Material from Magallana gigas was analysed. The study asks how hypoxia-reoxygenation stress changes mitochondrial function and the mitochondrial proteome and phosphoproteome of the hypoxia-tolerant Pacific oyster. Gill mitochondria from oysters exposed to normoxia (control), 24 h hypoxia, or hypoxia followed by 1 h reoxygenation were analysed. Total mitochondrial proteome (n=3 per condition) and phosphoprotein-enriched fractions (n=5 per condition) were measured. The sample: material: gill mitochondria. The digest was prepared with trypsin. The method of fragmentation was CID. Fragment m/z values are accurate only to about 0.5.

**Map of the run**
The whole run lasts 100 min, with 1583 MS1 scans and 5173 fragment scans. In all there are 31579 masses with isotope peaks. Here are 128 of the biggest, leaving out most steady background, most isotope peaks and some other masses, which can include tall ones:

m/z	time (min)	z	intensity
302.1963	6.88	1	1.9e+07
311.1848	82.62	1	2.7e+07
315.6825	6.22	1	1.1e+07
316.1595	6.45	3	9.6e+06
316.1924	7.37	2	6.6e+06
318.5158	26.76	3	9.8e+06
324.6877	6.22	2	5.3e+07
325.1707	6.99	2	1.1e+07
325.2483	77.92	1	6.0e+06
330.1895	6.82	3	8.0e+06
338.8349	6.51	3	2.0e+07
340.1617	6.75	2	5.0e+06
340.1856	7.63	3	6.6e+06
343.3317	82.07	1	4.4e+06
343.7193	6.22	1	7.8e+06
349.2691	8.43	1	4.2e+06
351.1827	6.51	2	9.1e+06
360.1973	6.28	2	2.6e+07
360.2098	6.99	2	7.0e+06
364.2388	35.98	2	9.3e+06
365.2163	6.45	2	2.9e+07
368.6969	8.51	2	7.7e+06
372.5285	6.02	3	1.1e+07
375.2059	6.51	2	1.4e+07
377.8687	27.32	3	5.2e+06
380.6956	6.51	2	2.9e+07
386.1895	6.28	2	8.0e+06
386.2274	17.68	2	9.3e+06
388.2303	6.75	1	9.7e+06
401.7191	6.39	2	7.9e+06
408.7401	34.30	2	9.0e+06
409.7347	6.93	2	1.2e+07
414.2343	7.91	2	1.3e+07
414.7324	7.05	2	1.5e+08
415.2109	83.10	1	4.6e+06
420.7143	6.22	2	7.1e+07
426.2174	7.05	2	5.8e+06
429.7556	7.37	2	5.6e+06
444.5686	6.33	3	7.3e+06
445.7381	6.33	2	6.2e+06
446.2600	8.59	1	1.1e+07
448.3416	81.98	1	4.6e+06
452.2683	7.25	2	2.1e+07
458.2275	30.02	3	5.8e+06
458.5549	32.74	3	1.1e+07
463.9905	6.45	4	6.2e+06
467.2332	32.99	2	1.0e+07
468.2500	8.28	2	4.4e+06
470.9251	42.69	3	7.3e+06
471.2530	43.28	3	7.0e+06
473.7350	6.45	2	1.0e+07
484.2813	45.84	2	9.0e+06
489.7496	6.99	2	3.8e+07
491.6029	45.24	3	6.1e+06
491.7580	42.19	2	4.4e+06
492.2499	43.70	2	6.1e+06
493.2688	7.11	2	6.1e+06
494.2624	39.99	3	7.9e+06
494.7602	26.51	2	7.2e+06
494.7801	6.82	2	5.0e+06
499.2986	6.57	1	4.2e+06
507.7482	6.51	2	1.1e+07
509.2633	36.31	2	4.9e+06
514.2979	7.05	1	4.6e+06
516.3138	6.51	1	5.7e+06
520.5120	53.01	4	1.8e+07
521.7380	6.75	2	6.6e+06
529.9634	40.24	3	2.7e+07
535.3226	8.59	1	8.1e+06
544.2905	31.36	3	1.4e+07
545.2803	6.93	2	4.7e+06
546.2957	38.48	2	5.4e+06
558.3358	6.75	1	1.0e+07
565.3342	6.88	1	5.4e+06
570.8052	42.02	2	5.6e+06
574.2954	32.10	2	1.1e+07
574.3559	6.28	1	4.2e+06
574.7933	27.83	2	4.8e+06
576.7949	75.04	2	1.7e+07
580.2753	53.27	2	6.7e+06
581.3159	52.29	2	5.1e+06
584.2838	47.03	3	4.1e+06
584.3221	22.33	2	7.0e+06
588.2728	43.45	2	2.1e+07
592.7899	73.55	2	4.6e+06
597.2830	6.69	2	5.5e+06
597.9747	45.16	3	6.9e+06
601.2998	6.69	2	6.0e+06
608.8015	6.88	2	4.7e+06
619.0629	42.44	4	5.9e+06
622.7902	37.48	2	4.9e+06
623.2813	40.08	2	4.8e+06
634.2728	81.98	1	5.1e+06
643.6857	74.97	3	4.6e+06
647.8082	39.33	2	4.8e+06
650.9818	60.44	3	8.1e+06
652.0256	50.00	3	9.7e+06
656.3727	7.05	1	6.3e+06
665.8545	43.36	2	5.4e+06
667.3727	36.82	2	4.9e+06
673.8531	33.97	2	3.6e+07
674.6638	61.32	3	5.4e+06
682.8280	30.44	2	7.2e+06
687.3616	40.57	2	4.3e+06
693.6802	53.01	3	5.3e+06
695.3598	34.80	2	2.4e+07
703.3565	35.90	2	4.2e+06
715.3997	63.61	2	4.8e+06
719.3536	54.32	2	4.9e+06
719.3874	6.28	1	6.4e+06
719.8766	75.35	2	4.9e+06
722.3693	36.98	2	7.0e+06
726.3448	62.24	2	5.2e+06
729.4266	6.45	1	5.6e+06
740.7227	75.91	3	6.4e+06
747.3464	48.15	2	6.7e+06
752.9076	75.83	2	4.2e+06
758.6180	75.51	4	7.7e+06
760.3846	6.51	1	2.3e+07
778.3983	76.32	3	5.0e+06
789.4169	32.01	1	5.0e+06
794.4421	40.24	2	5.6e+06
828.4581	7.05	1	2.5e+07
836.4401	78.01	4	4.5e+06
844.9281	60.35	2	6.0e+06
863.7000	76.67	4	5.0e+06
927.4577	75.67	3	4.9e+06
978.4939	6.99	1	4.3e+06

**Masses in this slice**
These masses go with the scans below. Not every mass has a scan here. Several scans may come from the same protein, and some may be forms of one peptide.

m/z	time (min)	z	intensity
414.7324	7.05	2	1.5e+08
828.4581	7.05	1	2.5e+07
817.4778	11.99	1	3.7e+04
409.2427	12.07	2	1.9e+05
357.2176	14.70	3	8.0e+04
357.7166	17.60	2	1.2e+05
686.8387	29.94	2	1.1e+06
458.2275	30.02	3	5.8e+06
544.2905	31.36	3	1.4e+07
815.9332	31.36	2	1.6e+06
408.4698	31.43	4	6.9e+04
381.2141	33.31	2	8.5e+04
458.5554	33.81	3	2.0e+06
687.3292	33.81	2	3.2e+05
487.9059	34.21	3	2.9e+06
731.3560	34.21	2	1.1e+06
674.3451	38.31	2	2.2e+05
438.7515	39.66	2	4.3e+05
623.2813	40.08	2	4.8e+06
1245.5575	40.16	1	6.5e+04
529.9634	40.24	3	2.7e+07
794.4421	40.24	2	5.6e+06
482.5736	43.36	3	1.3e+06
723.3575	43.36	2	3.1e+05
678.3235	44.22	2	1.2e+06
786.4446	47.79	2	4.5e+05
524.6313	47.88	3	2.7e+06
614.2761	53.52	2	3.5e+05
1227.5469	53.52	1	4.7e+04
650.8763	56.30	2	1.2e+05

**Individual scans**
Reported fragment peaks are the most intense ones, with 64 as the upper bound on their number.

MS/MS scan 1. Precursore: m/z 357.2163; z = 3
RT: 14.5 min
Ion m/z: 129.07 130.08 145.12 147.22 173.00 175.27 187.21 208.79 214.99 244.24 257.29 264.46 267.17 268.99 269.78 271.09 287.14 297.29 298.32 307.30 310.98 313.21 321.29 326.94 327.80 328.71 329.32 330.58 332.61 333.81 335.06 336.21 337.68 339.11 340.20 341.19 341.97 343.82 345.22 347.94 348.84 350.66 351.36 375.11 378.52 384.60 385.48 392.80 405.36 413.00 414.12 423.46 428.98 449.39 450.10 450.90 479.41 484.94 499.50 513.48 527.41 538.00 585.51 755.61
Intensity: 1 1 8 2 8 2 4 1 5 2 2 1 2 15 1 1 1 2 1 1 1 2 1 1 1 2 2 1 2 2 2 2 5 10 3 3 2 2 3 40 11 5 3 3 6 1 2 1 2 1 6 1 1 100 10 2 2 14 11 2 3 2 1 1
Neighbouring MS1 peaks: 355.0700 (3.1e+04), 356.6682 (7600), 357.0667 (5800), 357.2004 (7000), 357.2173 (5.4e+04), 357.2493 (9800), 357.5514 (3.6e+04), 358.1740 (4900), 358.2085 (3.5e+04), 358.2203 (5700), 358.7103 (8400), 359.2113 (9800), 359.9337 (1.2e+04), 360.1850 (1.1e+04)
Putative IDs:
1. TAAAPIERIK 0.99
Source protein: ADP/ATP translocase (CGI_10025401, K1R0Y9, Magallana gigas)
Labelled peaks: 147.22 y1, 378.52 y6++, 449.39 y8++, 484.94 y9++, 173.00 b2, 527.41 y4-H2O, 145.12 a2, 351.36 prec-H2O+++

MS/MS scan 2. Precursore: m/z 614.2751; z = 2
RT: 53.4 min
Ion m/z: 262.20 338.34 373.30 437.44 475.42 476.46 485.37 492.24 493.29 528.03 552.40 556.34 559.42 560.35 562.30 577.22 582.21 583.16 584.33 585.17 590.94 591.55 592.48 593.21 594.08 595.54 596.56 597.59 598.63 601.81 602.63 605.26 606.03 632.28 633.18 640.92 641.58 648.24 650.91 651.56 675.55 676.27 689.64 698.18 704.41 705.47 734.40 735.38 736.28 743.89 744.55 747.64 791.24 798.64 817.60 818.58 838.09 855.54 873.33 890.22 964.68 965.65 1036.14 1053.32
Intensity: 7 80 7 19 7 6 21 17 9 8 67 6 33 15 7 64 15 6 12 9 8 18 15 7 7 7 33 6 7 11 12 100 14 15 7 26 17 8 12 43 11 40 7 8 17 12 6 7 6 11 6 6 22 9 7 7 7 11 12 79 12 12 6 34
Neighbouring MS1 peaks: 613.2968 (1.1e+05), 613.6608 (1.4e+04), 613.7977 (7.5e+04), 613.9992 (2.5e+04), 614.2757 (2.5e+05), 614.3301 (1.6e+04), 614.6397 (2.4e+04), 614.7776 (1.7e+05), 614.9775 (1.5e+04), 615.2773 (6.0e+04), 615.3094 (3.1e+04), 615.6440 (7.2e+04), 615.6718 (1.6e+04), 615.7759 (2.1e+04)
Putative IDs:
1. (pyro)-QFNGM(ox)VDVYR 0.99
Source protein: ADP/ATP translocase (CGI_10025401, K1R0Y9, Magallana gigas)
Labelled peaks: 338.34 y2, 437.44 y3, 552.40 y4, 651.56 y5, 855.54 y7, 485.37 y8++, 373.30 b3, 577.22 b5, 676.27 b6, 791.24 b7, 890.22 b8, 1053.32 b9, 873.33 b8-NH3, 648.24 a6, 605.26 prec-H2O++

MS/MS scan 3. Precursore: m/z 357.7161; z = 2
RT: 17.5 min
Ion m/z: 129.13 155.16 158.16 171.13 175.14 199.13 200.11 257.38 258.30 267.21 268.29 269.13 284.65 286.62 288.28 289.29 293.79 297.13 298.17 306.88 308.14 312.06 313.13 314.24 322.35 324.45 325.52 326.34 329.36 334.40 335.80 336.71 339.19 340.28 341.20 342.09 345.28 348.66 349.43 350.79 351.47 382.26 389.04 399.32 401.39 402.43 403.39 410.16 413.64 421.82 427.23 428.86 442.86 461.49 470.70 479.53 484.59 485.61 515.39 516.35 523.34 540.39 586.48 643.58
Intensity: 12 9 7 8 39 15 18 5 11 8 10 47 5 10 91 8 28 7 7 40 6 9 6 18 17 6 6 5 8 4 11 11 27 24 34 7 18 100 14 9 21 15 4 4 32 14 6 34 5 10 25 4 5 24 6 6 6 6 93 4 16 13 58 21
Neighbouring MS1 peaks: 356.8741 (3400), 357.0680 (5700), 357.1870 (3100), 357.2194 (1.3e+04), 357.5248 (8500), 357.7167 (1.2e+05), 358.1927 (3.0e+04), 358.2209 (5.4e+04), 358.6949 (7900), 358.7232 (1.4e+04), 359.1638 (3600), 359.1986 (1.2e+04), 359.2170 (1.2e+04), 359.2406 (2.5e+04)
Putative IDs:
1. AGANILR 0.99
Source protein: ADP/ATP translocase (CGI_10025401, K1R0Y9, Magallana gigas)
Labelled peaks: 175.14 y1, 288.28 y2, 401.39 y3, 515.39 y4, 258.30 y4++, 586.48 y5, 293.79 y5++, 643.58 y6, 322.35 y6++, 129.13 b2, 200.11 b3, 314.24 b4, 427.23 b5, 540.39 b6, 158.16 y1-NH3, 297.13 b4-NH3, 523.34 b6-NH3, 399.32 a5, 348.66 prec-H2O++, 516.35 y4 isotope

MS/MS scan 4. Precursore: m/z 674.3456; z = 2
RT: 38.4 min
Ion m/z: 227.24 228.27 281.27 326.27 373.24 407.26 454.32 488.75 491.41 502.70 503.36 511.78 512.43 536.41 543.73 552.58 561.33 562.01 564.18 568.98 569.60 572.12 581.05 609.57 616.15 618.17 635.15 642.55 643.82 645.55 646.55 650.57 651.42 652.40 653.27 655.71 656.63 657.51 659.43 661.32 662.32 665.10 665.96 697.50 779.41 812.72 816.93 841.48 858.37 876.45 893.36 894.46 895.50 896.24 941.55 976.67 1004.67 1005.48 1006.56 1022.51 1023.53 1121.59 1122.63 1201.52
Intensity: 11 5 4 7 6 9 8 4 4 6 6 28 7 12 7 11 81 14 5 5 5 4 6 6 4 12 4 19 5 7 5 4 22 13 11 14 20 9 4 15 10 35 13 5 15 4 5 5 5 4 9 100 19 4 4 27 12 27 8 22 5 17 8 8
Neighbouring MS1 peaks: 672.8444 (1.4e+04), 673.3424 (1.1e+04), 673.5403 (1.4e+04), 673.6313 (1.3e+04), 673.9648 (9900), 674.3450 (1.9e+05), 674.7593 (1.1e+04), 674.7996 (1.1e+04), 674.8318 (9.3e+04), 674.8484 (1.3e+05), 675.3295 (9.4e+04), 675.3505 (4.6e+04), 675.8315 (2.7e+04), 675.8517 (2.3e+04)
Putative IDs:
1. LLVQN(deam)QDEM(ox)LK 0.98
Source protein: ADP/ATP translocase (CGI_10025401, K1R0Y9, Magallana gigas)
Labelled peaks: 407.26 y3, 536.41 y4, 651.42 y5, 779.41 y6, 894.46 y7, 1022.51 y8, 511.78 y8++, 1121.59 y9, 561.33 y9++, 618.17 y10++, 227.24 b2, 326.27 b3, 454.32 b4, 697.50 b6, 941.55 b8, 1201.52 b10, 876.45 y7-H2O, 1005.48 y8-NH3, 665.10 prec-H2O++, 895.50 y7 isotope, 1006.56 y8-NH3 isotope, 1023.53 y8 isotope, 1122.63 y9 isotope

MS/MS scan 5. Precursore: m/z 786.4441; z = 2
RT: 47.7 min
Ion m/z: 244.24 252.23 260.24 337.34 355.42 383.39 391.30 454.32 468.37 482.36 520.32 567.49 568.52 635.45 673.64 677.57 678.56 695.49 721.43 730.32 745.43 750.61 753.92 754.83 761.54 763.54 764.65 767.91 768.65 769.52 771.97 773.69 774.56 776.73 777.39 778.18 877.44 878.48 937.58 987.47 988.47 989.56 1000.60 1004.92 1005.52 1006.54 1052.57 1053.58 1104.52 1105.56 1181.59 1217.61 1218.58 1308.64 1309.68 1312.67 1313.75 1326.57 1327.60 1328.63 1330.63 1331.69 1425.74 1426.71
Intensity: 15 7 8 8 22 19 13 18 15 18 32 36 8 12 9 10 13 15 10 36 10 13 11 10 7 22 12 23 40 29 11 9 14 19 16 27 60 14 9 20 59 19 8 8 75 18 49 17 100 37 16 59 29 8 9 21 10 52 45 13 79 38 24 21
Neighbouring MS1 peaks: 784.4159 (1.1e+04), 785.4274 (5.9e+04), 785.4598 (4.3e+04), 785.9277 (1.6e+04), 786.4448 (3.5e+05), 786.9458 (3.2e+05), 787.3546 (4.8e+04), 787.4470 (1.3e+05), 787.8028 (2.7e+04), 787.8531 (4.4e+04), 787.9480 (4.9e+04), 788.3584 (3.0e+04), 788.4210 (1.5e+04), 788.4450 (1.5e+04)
Putative IDs:
1. IKLLVQNQDEMLK 0.99
Source protein: ADP/ATP translocase (CGI_10025401, K1R0Y9, Magallana gigas)
Labelled peaks: 260.24 y2, 391.30 y3, 520.32 y4, 635.45 y5, 877.44 y7, 1005.52 y8, 1104.52 y9, 1217.61 y10, 1330.63 y11, 730.32 y12++, 355.42 b3, 468.37 b4, 567.49 b5, 695.49 b6, 937.58 b8, 1052.57 b9, 1181.59 b10, 1312.67 b11, 1425.74 b12, 987.47 y8-H2O, 988.47 y8-NH3, 337.34 b3-H2O, 677.57 b6-H2O, 678.56 b6-NH3, 777.39 prec-H2O++, 568.52 b5 isotope, 878.48 y7 isotope, 989.56 y8-NH3 isotope, 1006.54 y8 isotope, 1053.58 b9 isotope, 1105.56 y9 isotope, 1218.58 y10 isotope, 1313.75 b11 isotope, 1331.69 y11 isotope, 1426.71 b12 isotope

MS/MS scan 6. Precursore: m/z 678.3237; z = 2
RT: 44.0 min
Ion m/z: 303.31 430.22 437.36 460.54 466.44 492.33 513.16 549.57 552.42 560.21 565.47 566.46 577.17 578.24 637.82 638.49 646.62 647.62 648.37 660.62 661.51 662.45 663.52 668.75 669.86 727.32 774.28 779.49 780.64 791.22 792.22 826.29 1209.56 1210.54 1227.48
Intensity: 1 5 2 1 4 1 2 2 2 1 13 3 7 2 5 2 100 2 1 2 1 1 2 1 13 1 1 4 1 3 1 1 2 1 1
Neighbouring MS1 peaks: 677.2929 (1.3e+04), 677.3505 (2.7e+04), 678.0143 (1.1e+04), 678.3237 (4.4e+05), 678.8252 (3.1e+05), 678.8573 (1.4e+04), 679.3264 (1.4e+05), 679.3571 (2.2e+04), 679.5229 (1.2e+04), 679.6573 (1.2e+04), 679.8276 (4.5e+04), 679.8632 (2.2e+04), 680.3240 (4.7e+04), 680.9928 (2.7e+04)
Compared with scan 2, this peptide measures about 128.10 Da heavier. Shared peaks include scan 2's b5 and b7. Moved by the same mass: that scan's y2 to 466.44 (y3 here), y3 to 565.47 (y4 here), y5 to 779.49 (y6 here).
Putative IDs:
1. (pyro)-QFNGM(ox)VDVYRK 0.99
Source protein: ADP/ATP translocase (CGI_10025401, K1R0Y9, Magallana gigas)
Labelled peaks: 466.44 y3, 565.47 y4, 779.49 y6, 430.22 b4, 577.17 b5, 791.22 b7, 566.46 y4 isotope, 578.24 b5 isotope, 780.64 y6 isotope, 792.22 b7 isotope

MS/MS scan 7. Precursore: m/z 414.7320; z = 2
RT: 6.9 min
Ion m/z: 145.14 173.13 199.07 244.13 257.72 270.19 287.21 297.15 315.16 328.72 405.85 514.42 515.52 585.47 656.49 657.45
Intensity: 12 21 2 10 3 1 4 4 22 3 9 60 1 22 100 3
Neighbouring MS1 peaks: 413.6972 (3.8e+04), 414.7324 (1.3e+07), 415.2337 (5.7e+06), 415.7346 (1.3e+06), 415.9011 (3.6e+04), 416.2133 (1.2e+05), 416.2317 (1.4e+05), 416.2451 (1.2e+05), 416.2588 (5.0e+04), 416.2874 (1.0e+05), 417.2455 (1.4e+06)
Compared with scan 1, the neutral mass is about 241.18 Da lighter. Recurring here: that scan's b2. Moved by the same mass, divided by the ion's charge: that scan's y6++ to 257.72 (y4++ here), y8++ to 328.72 (y6++ here).
Putative IDs:
1. TAAAPIER 0.90
Source protein: ADP/ATP translocase (CGI_10025401, K1R0Y9, Magallana gigas)
Labelled peaks: 514.42 y4, 257.72 y4++, 585.47 y5, 656.49 y6, 328.72 y6++, 173.13 b2, 244.13 b3, 315.16 b4, 297.15 b4-H2O, 145.14 a2, 405.85 prec-H2O++, 515.52 y4 isotope, 657.45 y6 isotope

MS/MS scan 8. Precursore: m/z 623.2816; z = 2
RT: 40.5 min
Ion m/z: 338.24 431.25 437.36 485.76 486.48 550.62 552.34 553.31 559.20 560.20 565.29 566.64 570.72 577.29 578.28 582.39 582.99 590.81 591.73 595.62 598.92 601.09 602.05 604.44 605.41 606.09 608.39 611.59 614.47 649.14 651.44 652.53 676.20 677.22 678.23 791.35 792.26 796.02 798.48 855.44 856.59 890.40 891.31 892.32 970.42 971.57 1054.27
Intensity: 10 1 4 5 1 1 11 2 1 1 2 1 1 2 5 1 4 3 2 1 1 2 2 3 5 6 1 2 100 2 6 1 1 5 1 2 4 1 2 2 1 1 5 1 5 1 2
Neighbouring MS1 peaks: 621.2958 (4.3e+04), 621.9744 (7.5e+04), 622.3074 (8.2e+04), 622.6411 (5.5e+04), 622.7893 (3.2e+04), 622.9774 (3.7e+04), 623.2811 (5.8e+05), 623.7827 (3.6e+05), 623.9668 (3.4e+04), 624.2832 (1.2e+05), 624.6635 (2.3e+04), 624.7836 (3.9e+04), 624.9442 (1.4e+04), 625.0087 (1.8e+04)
Compared with scan 2, the neutral mass is about 18.01 Da heavier. The peaks in common include scan 2's y2, y3, y4, y5, y7 and y8++.
Putative IDs:
1. QFN(deam)GM(ox)VDVYR 0.98
Source protein: ADP/ATP translocase (CGI_10025401, K1R0Y9, Magallana gigas)
Labelled peaks: 338.24 y2, 437.36 y3, 552.34 y4, 651.44 y5, 798.48 y6, 855.44 y7, 970.42 y8, 485.76 y8++, 578.28 b5-NH3, 677.22 b6-NH3, 792.26 b7-NH3, 891.31 b8-NH3, 614.47 prec-H2O++, 553.31 y4 isotope, 652.53 y5 isotope, 678.23 b6-NH3 isotope, 856.59 y7 isotope, 892.32 b8-NH3 isotope, 971.57 y8 isotope

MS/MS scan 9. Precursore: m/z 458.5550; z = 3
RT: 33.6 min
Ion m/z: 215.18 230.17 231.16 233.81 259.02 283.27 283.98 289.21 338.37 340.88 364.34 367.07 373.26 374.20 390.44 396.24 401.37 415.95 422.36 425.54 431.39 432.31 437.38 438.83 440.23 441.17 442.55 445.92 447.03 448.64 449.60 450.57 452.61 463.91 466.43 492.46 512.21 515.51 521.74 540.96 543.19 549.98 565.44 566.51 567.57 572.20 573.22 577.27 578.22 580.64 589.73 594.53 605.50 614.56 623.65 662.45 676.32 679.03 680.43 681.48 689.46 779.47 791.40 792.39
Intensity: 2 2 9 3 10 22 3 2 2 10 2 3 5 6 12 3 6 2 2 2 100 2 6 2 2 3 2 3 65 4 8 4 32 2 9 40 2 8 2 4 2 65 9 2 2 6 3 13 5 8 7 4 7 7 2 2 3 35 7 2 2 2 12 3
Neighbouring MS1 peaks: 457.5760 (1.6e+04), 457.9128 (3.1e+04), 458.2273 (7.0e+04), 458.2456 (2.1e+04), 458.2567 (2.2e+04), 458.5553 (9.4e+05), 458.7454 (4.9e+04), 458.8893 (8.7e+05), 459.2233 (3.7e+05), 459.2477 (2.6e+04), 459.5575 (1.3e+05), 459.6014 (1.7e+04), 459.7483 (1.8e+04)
Compared with scan 8, this peptide measures about 128.09 Da heavier. Moved by the same mass, divided by the ion's charge: that scan's y2 to 466.43 (y3 here), y3 to 565.44 (y4 here), y4 to 680.43 (y5 here), y5 to 779.47 (y6 here), y8++ to 549.98 (y9++ here).
Putative IDs:
1. QFN(deam)GM(ox)VDVYRK 0.99
Source protein: ADP/ATP translocase (CGI_10025401, K1R0Y9, Magallana gigas)
Labelled peaks: 466.43 y3, 565.44 y4, 283.27 y4++, 680.43 y5, 340.88 y5++, 779.47 y6, 390.44 y6++, 492.46 y8++, 549.98 y9++, 373.26 b3-H2O, 577.27 b5-H2O, 791.40 b7-H2O, 452.61 prec-H2O+++, 566.51 y4 isotope, 578.22 b5-H2O isotope, 681.48 y5 isotope, 792.39 b7-H2O isotope

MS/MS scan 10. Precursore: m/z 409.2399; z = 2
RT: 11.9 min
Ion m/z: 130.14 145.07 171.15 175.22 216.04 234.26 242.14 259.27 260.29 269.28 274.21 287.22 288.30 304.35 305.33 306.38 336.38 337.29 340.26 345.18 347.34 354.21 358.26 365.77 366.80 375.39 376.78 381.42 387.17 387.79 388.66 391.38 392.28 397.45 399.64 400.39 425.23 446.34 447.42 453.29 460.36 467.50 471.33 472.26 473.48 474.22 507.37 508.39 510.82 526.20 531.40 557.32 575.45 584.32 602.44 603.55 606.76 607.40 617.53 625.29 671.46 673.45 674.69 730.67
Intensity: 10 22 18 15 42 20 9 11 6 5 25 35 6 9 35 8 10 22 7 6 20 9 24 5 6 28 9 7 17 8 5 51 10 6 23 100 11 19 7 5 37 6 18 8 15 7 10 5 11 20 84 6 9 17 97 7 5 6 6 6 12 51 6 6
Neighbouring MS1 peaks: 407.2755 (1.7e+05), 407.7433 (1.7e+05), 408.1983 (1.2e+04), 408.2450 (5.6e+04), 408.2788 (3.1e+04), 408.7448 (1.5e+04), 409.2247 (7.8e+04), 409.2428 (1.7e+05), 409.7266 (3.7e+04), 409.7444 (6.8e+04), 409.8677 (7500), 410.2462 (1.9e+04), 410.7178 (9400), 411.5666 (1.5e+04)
Putative IDs:
1. SGAAAIISK 0.99
Source protein: ADP/ATP translocase (CGI_10025401, K1R0Y9, Magallana gigas)
Labelled peaks: 234.26 y2, 347.34 y3, 460.36 y4, 531.40 y5, 602.44 y6, 673.45 y7, 337.29 y7++, 365.77 y8++, 145.07 b2, 216.04 b3, 287.22 b4, 358.26 b5, 471.33 b6, 584.32 b7, 671.46 b8, 130.14 y1-NH3, 269.28 b4-H2O, 340.26 b5-H2O, 453.29 b6-H2O, 400.39 prec-H2O++, 472.26 b6 isotope, 603.55 y6 isotope

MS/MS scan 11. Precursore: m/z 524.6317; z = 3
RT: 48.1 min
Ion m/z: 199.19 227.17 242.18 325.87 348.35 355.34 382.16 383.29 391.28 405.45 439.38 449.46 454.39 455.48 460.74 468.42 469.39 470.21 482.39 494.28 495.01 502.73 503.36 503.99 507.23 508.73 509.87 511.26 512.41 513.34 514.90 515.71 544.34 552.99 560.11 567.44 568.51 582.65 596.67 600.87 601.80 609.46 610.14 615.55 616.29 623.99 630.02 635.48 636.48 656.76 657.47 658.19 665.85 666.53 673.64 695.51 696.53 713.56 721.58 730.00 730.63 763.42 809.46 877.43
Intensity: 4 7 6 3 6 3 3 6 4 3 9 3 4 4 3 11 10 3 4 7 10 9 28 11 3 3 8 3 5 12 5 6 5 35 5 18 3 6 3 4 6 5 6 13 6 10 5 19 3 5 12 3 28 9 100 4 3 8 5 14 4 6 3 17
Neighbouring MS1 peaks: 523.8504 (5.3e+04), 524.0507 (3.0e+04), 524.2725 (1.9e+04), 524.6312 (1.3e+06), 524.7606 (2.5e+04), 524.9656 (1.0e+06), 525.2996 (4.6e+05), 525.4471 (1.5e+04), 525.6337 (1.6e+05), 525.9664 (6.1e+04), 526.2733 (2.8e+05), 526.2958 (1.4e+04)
The same neutral mass as scan 5, at another charge and at about the same time. Shared peaks include scan 5's b3, b4, b5, b6, y3, y5, y7 and y12++.
Putative IDs:
1. IKLLVQNQDEMLK 0.99
Source protein: ADP/ATP translocase (CGI_10025401, K1R0Y9, Magallana gigas)
Labelled peaks: 391.28 y3, 635.48 y5, 763.42 y6, 877.43 y7, 439.38 y7++, 552.99 y9++, 609.46 y10++, 665.85 y11++, 730.00 y12++, 355.34 b3, 468.42 b4, 567.44 b5, 695.51 b6, 809.46 b7, 503.36 y8++ or y4-NH3, 568.51 b5 isotope, 636.48 y5 isotope

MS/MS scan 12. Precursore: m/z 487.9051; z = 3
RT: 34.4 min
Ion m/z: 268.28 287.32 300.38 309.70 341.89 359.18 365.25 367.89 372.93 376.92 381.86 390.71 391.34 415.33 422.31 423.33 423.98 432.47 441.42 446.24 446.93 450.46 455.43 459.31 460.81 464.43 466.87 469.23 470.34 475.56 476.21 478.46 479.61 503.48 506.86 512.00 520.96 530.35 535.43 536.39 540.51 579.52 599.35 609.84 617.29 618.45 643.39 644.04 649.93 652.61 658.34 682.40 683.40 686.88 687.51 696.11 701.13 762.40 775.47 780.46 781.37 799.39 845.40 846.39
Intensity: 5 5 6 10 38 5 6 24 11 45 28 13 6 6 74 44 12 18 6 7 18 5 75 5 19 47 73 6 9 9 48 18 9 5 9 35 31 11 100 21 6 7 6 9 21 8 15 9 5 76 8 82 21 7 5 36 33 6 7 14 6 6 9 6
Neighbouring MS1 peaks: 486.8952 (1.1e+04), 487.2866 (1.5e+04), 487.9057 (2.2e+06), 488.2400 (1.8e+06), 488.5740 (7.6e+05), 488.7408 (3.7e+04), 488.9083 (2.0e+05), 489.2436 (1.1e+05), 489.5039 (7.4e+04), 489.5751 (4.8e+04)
Putative IDs:
1. ASKQDSYM(ox)LGFAK 0.99
Source protein: ADP/ATP translocase (CGI_10025401, K1R0Y9, Magallana gigas)
Labelled peaks: 365.25 y3, 422.31 y4, 535.43 y5, 682.40 y6, 341.89 y6++, 845.40 y7, 466.87 y8++, 652.61 y11++, 696.11 y12++, 287.32 b3, 415.33 b4, 530.35 b5, 617.29 b6, 780.46 b7, 390.71 b7++, 520.96 b9++, 658.34 b12++, 599.35 b6-H2O, 762.40 b7-H2O, 381.86 b7-H2O++, 455.43 b8-H2O++, 464.43 b8++ or y12+++, 536.39 y5 isotope, 618.45 b6 isotope, 683.40 y6 isotope, 781.37 b7 isotope, 846.39 y7 isotope

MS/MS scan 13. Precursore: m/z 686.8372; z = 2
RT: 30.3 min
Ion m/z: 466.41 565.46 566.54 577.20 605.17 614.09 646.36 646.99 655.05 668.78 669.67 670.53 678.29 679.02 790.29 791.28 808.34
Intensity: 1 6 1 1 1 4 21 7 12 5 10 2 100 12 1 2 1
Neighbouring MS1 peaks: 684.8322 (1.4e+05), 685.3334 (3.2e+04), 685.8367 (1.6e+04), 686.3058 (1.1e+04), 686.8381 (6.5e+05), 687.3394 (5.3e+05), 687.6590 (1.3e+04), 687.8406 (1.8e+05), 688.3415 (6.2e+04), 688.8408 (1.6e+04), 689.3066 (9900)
Putative IDs:
1. QFNGM(ox)VDVYRK 0.90
Source protein: ADP/ATP translocase (CGI_10025401, K1R0Y9, Magallana gigas)
Labelled peaks: 565.46 y4, 678.29 prec-H2O++, 566.54 y4 isotope

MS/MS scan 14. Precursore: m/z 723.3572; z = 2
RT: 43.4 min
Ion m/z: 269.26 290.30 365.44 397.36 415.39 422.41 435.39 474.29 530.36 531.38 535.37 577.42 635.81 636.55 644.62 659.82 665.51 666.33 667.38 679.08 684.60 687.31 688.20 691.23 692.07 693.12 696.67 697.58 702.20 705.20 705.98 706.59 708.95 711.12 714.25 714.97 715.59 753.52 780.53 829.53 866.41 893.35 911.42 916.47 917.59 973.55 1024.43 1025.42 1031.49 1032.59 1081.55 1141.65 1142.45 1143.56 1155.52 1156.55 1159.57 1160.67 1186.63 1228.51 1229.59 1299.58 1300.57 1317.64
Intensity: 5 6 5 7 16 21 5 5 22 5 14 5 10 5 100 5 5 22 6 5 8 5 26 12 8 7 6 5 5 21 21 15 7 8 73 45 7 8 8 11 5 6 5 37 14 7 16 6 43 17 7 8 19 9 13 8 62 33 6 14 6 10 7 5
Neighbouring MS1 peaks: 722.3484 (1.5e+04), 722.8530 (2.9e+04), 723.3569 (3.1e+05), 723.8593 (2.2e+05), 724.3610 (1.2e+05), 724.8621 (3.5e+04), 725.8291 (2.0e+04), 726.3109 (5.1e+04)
Against scan 12, this peptide measures about 15.99 Da lighter. Shared peaks include scan 12's b5, b7, y3, y4 and y5. Shifted by that mass, divided by the ion's charge: scan 12's y6 to 666.33, y7 to 829.53, y11++ to 644.62, y12++ to 688.20.
Putative IDs:
1. ASKQDSYMLGFAK 0.99
Source protein: ADP/ATP translocase (CGI_10025401, K1R0Y9, Magallana gigas)
Labelled peaks: 365.44 y3, 422.41 y4, 535.37 y5, 666.33 y6, 829.53 y7, 916.47 y8, 1031.49 y9, 1159.57 y10, 644.62 y11++, 688.20 y12++, 530.36 b5, 780.53 b7, 911.42 b8, 1024.43 b9, 1081.55 b10, 1228.51 b11, 1299.58 b12, 1141.65 y10-H2O, 1142.45 y10-NH3, 269.26 b3-H2O, 397.36 b4-H2O, 893.35 b8-H2O, 415.39 b4 or y7++, 714.25 prec-H2O++, 531.38 b5 isotope, 667.38 y6 isotope, 917.59 y8 isotope, 1025.42 b9 isotope, 1032.59 y9 isotope, 1143.56 y10-NH3 isotope, 1160.67 y10 isotope, 1229.59 b11 isotope, 1300.57 b12 isotope

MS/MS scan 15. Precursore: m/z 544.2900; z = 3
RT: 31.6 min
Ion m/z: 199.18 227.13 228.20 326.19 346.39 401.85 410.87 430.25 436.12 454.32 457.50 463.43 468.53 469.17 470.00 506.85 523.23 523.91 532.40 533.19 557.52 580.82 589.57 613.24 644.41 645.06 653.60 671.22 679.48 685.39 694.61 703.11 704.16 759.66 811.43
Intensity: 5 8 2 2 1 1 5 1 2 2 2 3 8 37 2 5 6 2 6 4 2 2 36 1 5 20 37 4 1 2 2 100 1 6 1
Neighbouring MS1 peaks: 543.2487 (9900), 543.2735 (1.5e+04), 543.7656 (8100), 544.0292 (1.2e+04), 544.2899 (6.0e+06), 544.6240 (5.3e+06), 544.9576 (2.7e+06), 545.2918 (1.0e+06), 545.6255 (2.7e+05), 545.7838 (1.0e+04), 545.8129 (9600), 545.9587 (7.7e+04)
Relative to scan 4, this peptide measures about 283.17 Da heavier. The peaks in common include scan 4's b2 and b3. Moved by the same mass, divided by the ion's charge: that scan's y8++ to 653.60 (y11++ here), y9++ to 703.11 (y12++ here), y10++ to 759.66 (y13++ here).
Putative IDs:
1. LLVQNQDEM(ox)LKAGR 0.99
Source protein: ADP/ATP translocase (CGI_10025401, K1R0Y9, Magallana gigas)
Labelled peaks: 410.87 y7++, 468.53 y8++, 532.40 y9++, 589.57 y10++, 653.60 y11++, 703.11 y12++, 469.17 y12+++, 759.66 y13++, 506.85 y13+++, 227.13 b2, 326.19 b3, 811.43 b7, 523.23 y9-H2O++, 644.41 y11-H2O++, 645.06 y11-NH3++, 199.18 a2

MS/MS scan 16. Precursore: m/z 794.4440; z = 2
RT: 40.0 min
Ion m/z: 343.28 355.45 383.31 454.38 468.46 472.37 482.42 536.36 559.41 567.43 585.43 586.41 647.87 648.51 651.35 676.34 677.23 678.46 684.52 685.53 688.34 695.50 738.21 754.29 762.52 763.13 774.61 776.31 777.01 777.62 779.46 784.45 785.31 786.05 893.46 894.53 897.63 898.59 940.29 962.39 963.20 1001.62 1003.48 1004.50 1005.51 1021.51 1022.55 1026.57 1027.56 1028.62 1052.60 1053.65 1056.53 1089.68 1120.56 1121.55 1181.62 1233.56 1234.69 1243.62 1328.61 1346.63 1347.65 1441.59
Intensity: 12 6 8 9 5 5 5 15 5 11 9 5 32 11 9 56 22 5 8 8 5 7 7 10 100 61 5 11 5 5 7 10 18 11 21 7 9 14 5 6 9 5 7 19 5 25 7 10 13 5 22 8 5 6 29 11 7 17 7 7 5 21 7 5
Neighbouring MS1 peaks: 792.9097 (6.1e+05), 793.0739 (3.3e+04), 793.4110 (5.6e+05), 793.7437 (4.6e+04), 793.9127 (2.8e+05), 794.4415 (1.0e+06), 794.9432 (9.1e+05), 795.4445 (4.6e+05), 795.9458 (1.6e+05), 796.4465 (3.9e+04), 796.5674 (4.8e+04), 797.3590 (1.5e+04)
Relative to scan 5, the neutral mass is about 16.00 Da heavier. Shared peaks include scan 5's b4, b5, b6, b9 and b10. Shifted by that mass: that scan's y4 to 536.36, y5 to 651.35, y7 to 893.46, y8 to 1021.51, y9 to 1120.56.
Putative IDs:
1. IKLLVQNQDEM(ox)LK 0.99
Source protein: ADP/ATP translocase (CGI_10025401, K1R0Y9, Magallana gigas)
Labelled peaks: 536.36 y4, 651.35 y5, 779.46 y6, 893.46 y7, 1021.51 y8, 1120.56 y9, 1233.56 y10, 1346.63 y11, 468.46 b4, 567.43 b5, 695.50 b6, 1052.60 b9, 1181.62 b10, 1003.48 y8-H2O, 1004.50 y8-NH3, 785.31 prec-H2O++, 894.53 y7 isotope, 1005.51 y8-NH3 isotope, 1022.55 y8 isotope, 1053.65 b9 isotope, 1121.55 y9 isotope, 1234.69 y10 isotope, 1347.65 y11 isotope

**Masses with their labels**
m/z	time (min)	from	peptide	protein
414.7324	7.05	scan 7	TAAAPIER	ADP/ATP translocase (K1R0Y9)
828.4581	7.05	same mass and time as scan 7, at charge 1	TAAAPIER	ADP/ATP translocase (K1R0Y9)
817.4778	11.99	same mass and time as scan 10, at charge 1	SGAAAIISK	ADP/ATP translocase (K1R0Y9)
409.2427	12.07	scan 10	SGAAAIISK	ADP/ATP translocase (K1R0Y9)
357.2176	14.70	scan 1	TAAAPIERIK	ADP/ATP translocase (K1R0Y9)
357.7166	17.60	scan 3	AGANILR	ADP/ATP translocase (K1R0Y9)
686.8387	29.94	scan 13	QFNGM(ox)VDVYRK	ADP/ATP translocase (K1R0Y9)
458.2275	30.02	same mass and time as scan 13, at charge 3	QFNGM(ox)VDVYRK	ADP/ATP translocase (K1R0Y9)
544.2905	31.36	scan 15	LLVQNQDEM(ox)LKAGR	ADP/ATP translocase (K1R0Y9)
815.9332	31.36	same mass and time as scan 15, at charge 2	LLVQNQDEM(ox)LKAGR	ADP/ATP translocase (K1R0Y9)
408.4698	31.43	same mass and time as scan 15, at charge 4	LLVQNQDEM(ox)LKAGR	ADP/ATP translocase (K1R0Y9)
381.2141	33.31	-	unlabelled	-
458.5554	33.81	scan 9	QFN(deam)GM(ox)VDVYRK	ADP/ATP translocase (K1R0Y9)
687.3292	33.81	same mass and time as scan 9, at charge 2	QFN(deam)GM(ox)VDVYRK	ADP/ATP translocase (K1R0Y9)
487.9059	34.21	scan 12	ASKQDSYM(ox)LGFAK	ADP/ATP translocase (K1R0Y9)
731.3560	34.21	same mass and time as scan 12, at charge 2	ASKQDSYM(ox)LGFAK	ADP/ATP translocase (K1R0Y9)
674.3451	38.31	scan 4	LLVQN(deam)QDEM(ox)LK	ADP/ATP translocase (K1R0Y9)
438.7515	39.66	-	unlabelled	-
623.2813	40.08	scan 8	QFN(deam)GM(ox)VDVYR	ADP/ATP translocase (K1R0Y9)
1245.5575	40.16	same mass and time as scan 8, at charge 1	QFN(deam)GM(ox)VDVYR	ADP/ATP translocase (K1R0Y9)
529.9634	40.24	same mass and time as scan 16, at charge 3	IKLLVQNQDEM(ox)LK	ADP/ATP translocase (K1R0Y9)
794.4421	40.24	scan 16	IKLLVQNQDEM(ox)LK	ADP/ATP translocase (K1R0Y9)
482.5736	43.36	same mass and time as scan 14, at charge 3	ASKQDSYMLGFAK	ADP/ATP translocase (K1R0Y9)
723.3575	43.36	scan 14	ASKQDSYMLGFAK	ADP/ATP translocase (K1R0Y9)
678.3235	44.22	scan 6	(pyro)-QFNGM(ox)VDVYRK	ADP/ATP translocase (K1R0Y9)
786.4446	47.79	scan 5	IKLLVQNQDEMLK	ADP/ATP translocase (K1R0Y9)
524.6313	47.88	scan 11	IKLLVQNQDEMLK	ADP/ATP translocase (K1R0Y9)
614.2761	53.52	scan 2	(pyro)-QFNGM(ox)VDVYR	ADP/ATP translocase (K1R0Y9)
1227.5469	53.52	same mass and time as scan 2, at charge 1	(pyro)-QFNGM(ox)VDVYR	ADP/ATP translocase (K1R0Y9)
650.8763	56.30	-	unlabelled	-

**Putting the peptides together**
- Scans 1, 2, 3, 4, 5, 6, 7, 8, 9, 10, 11, 12, 13, 14, 15 and 16: 10 peptides of ADP/ATP translocase (CGI_10025401, K1R0Y9, Magallana gigas). These scans cover residues 15-47, 102-114, 155-165 and 272-278 of its 306 residues.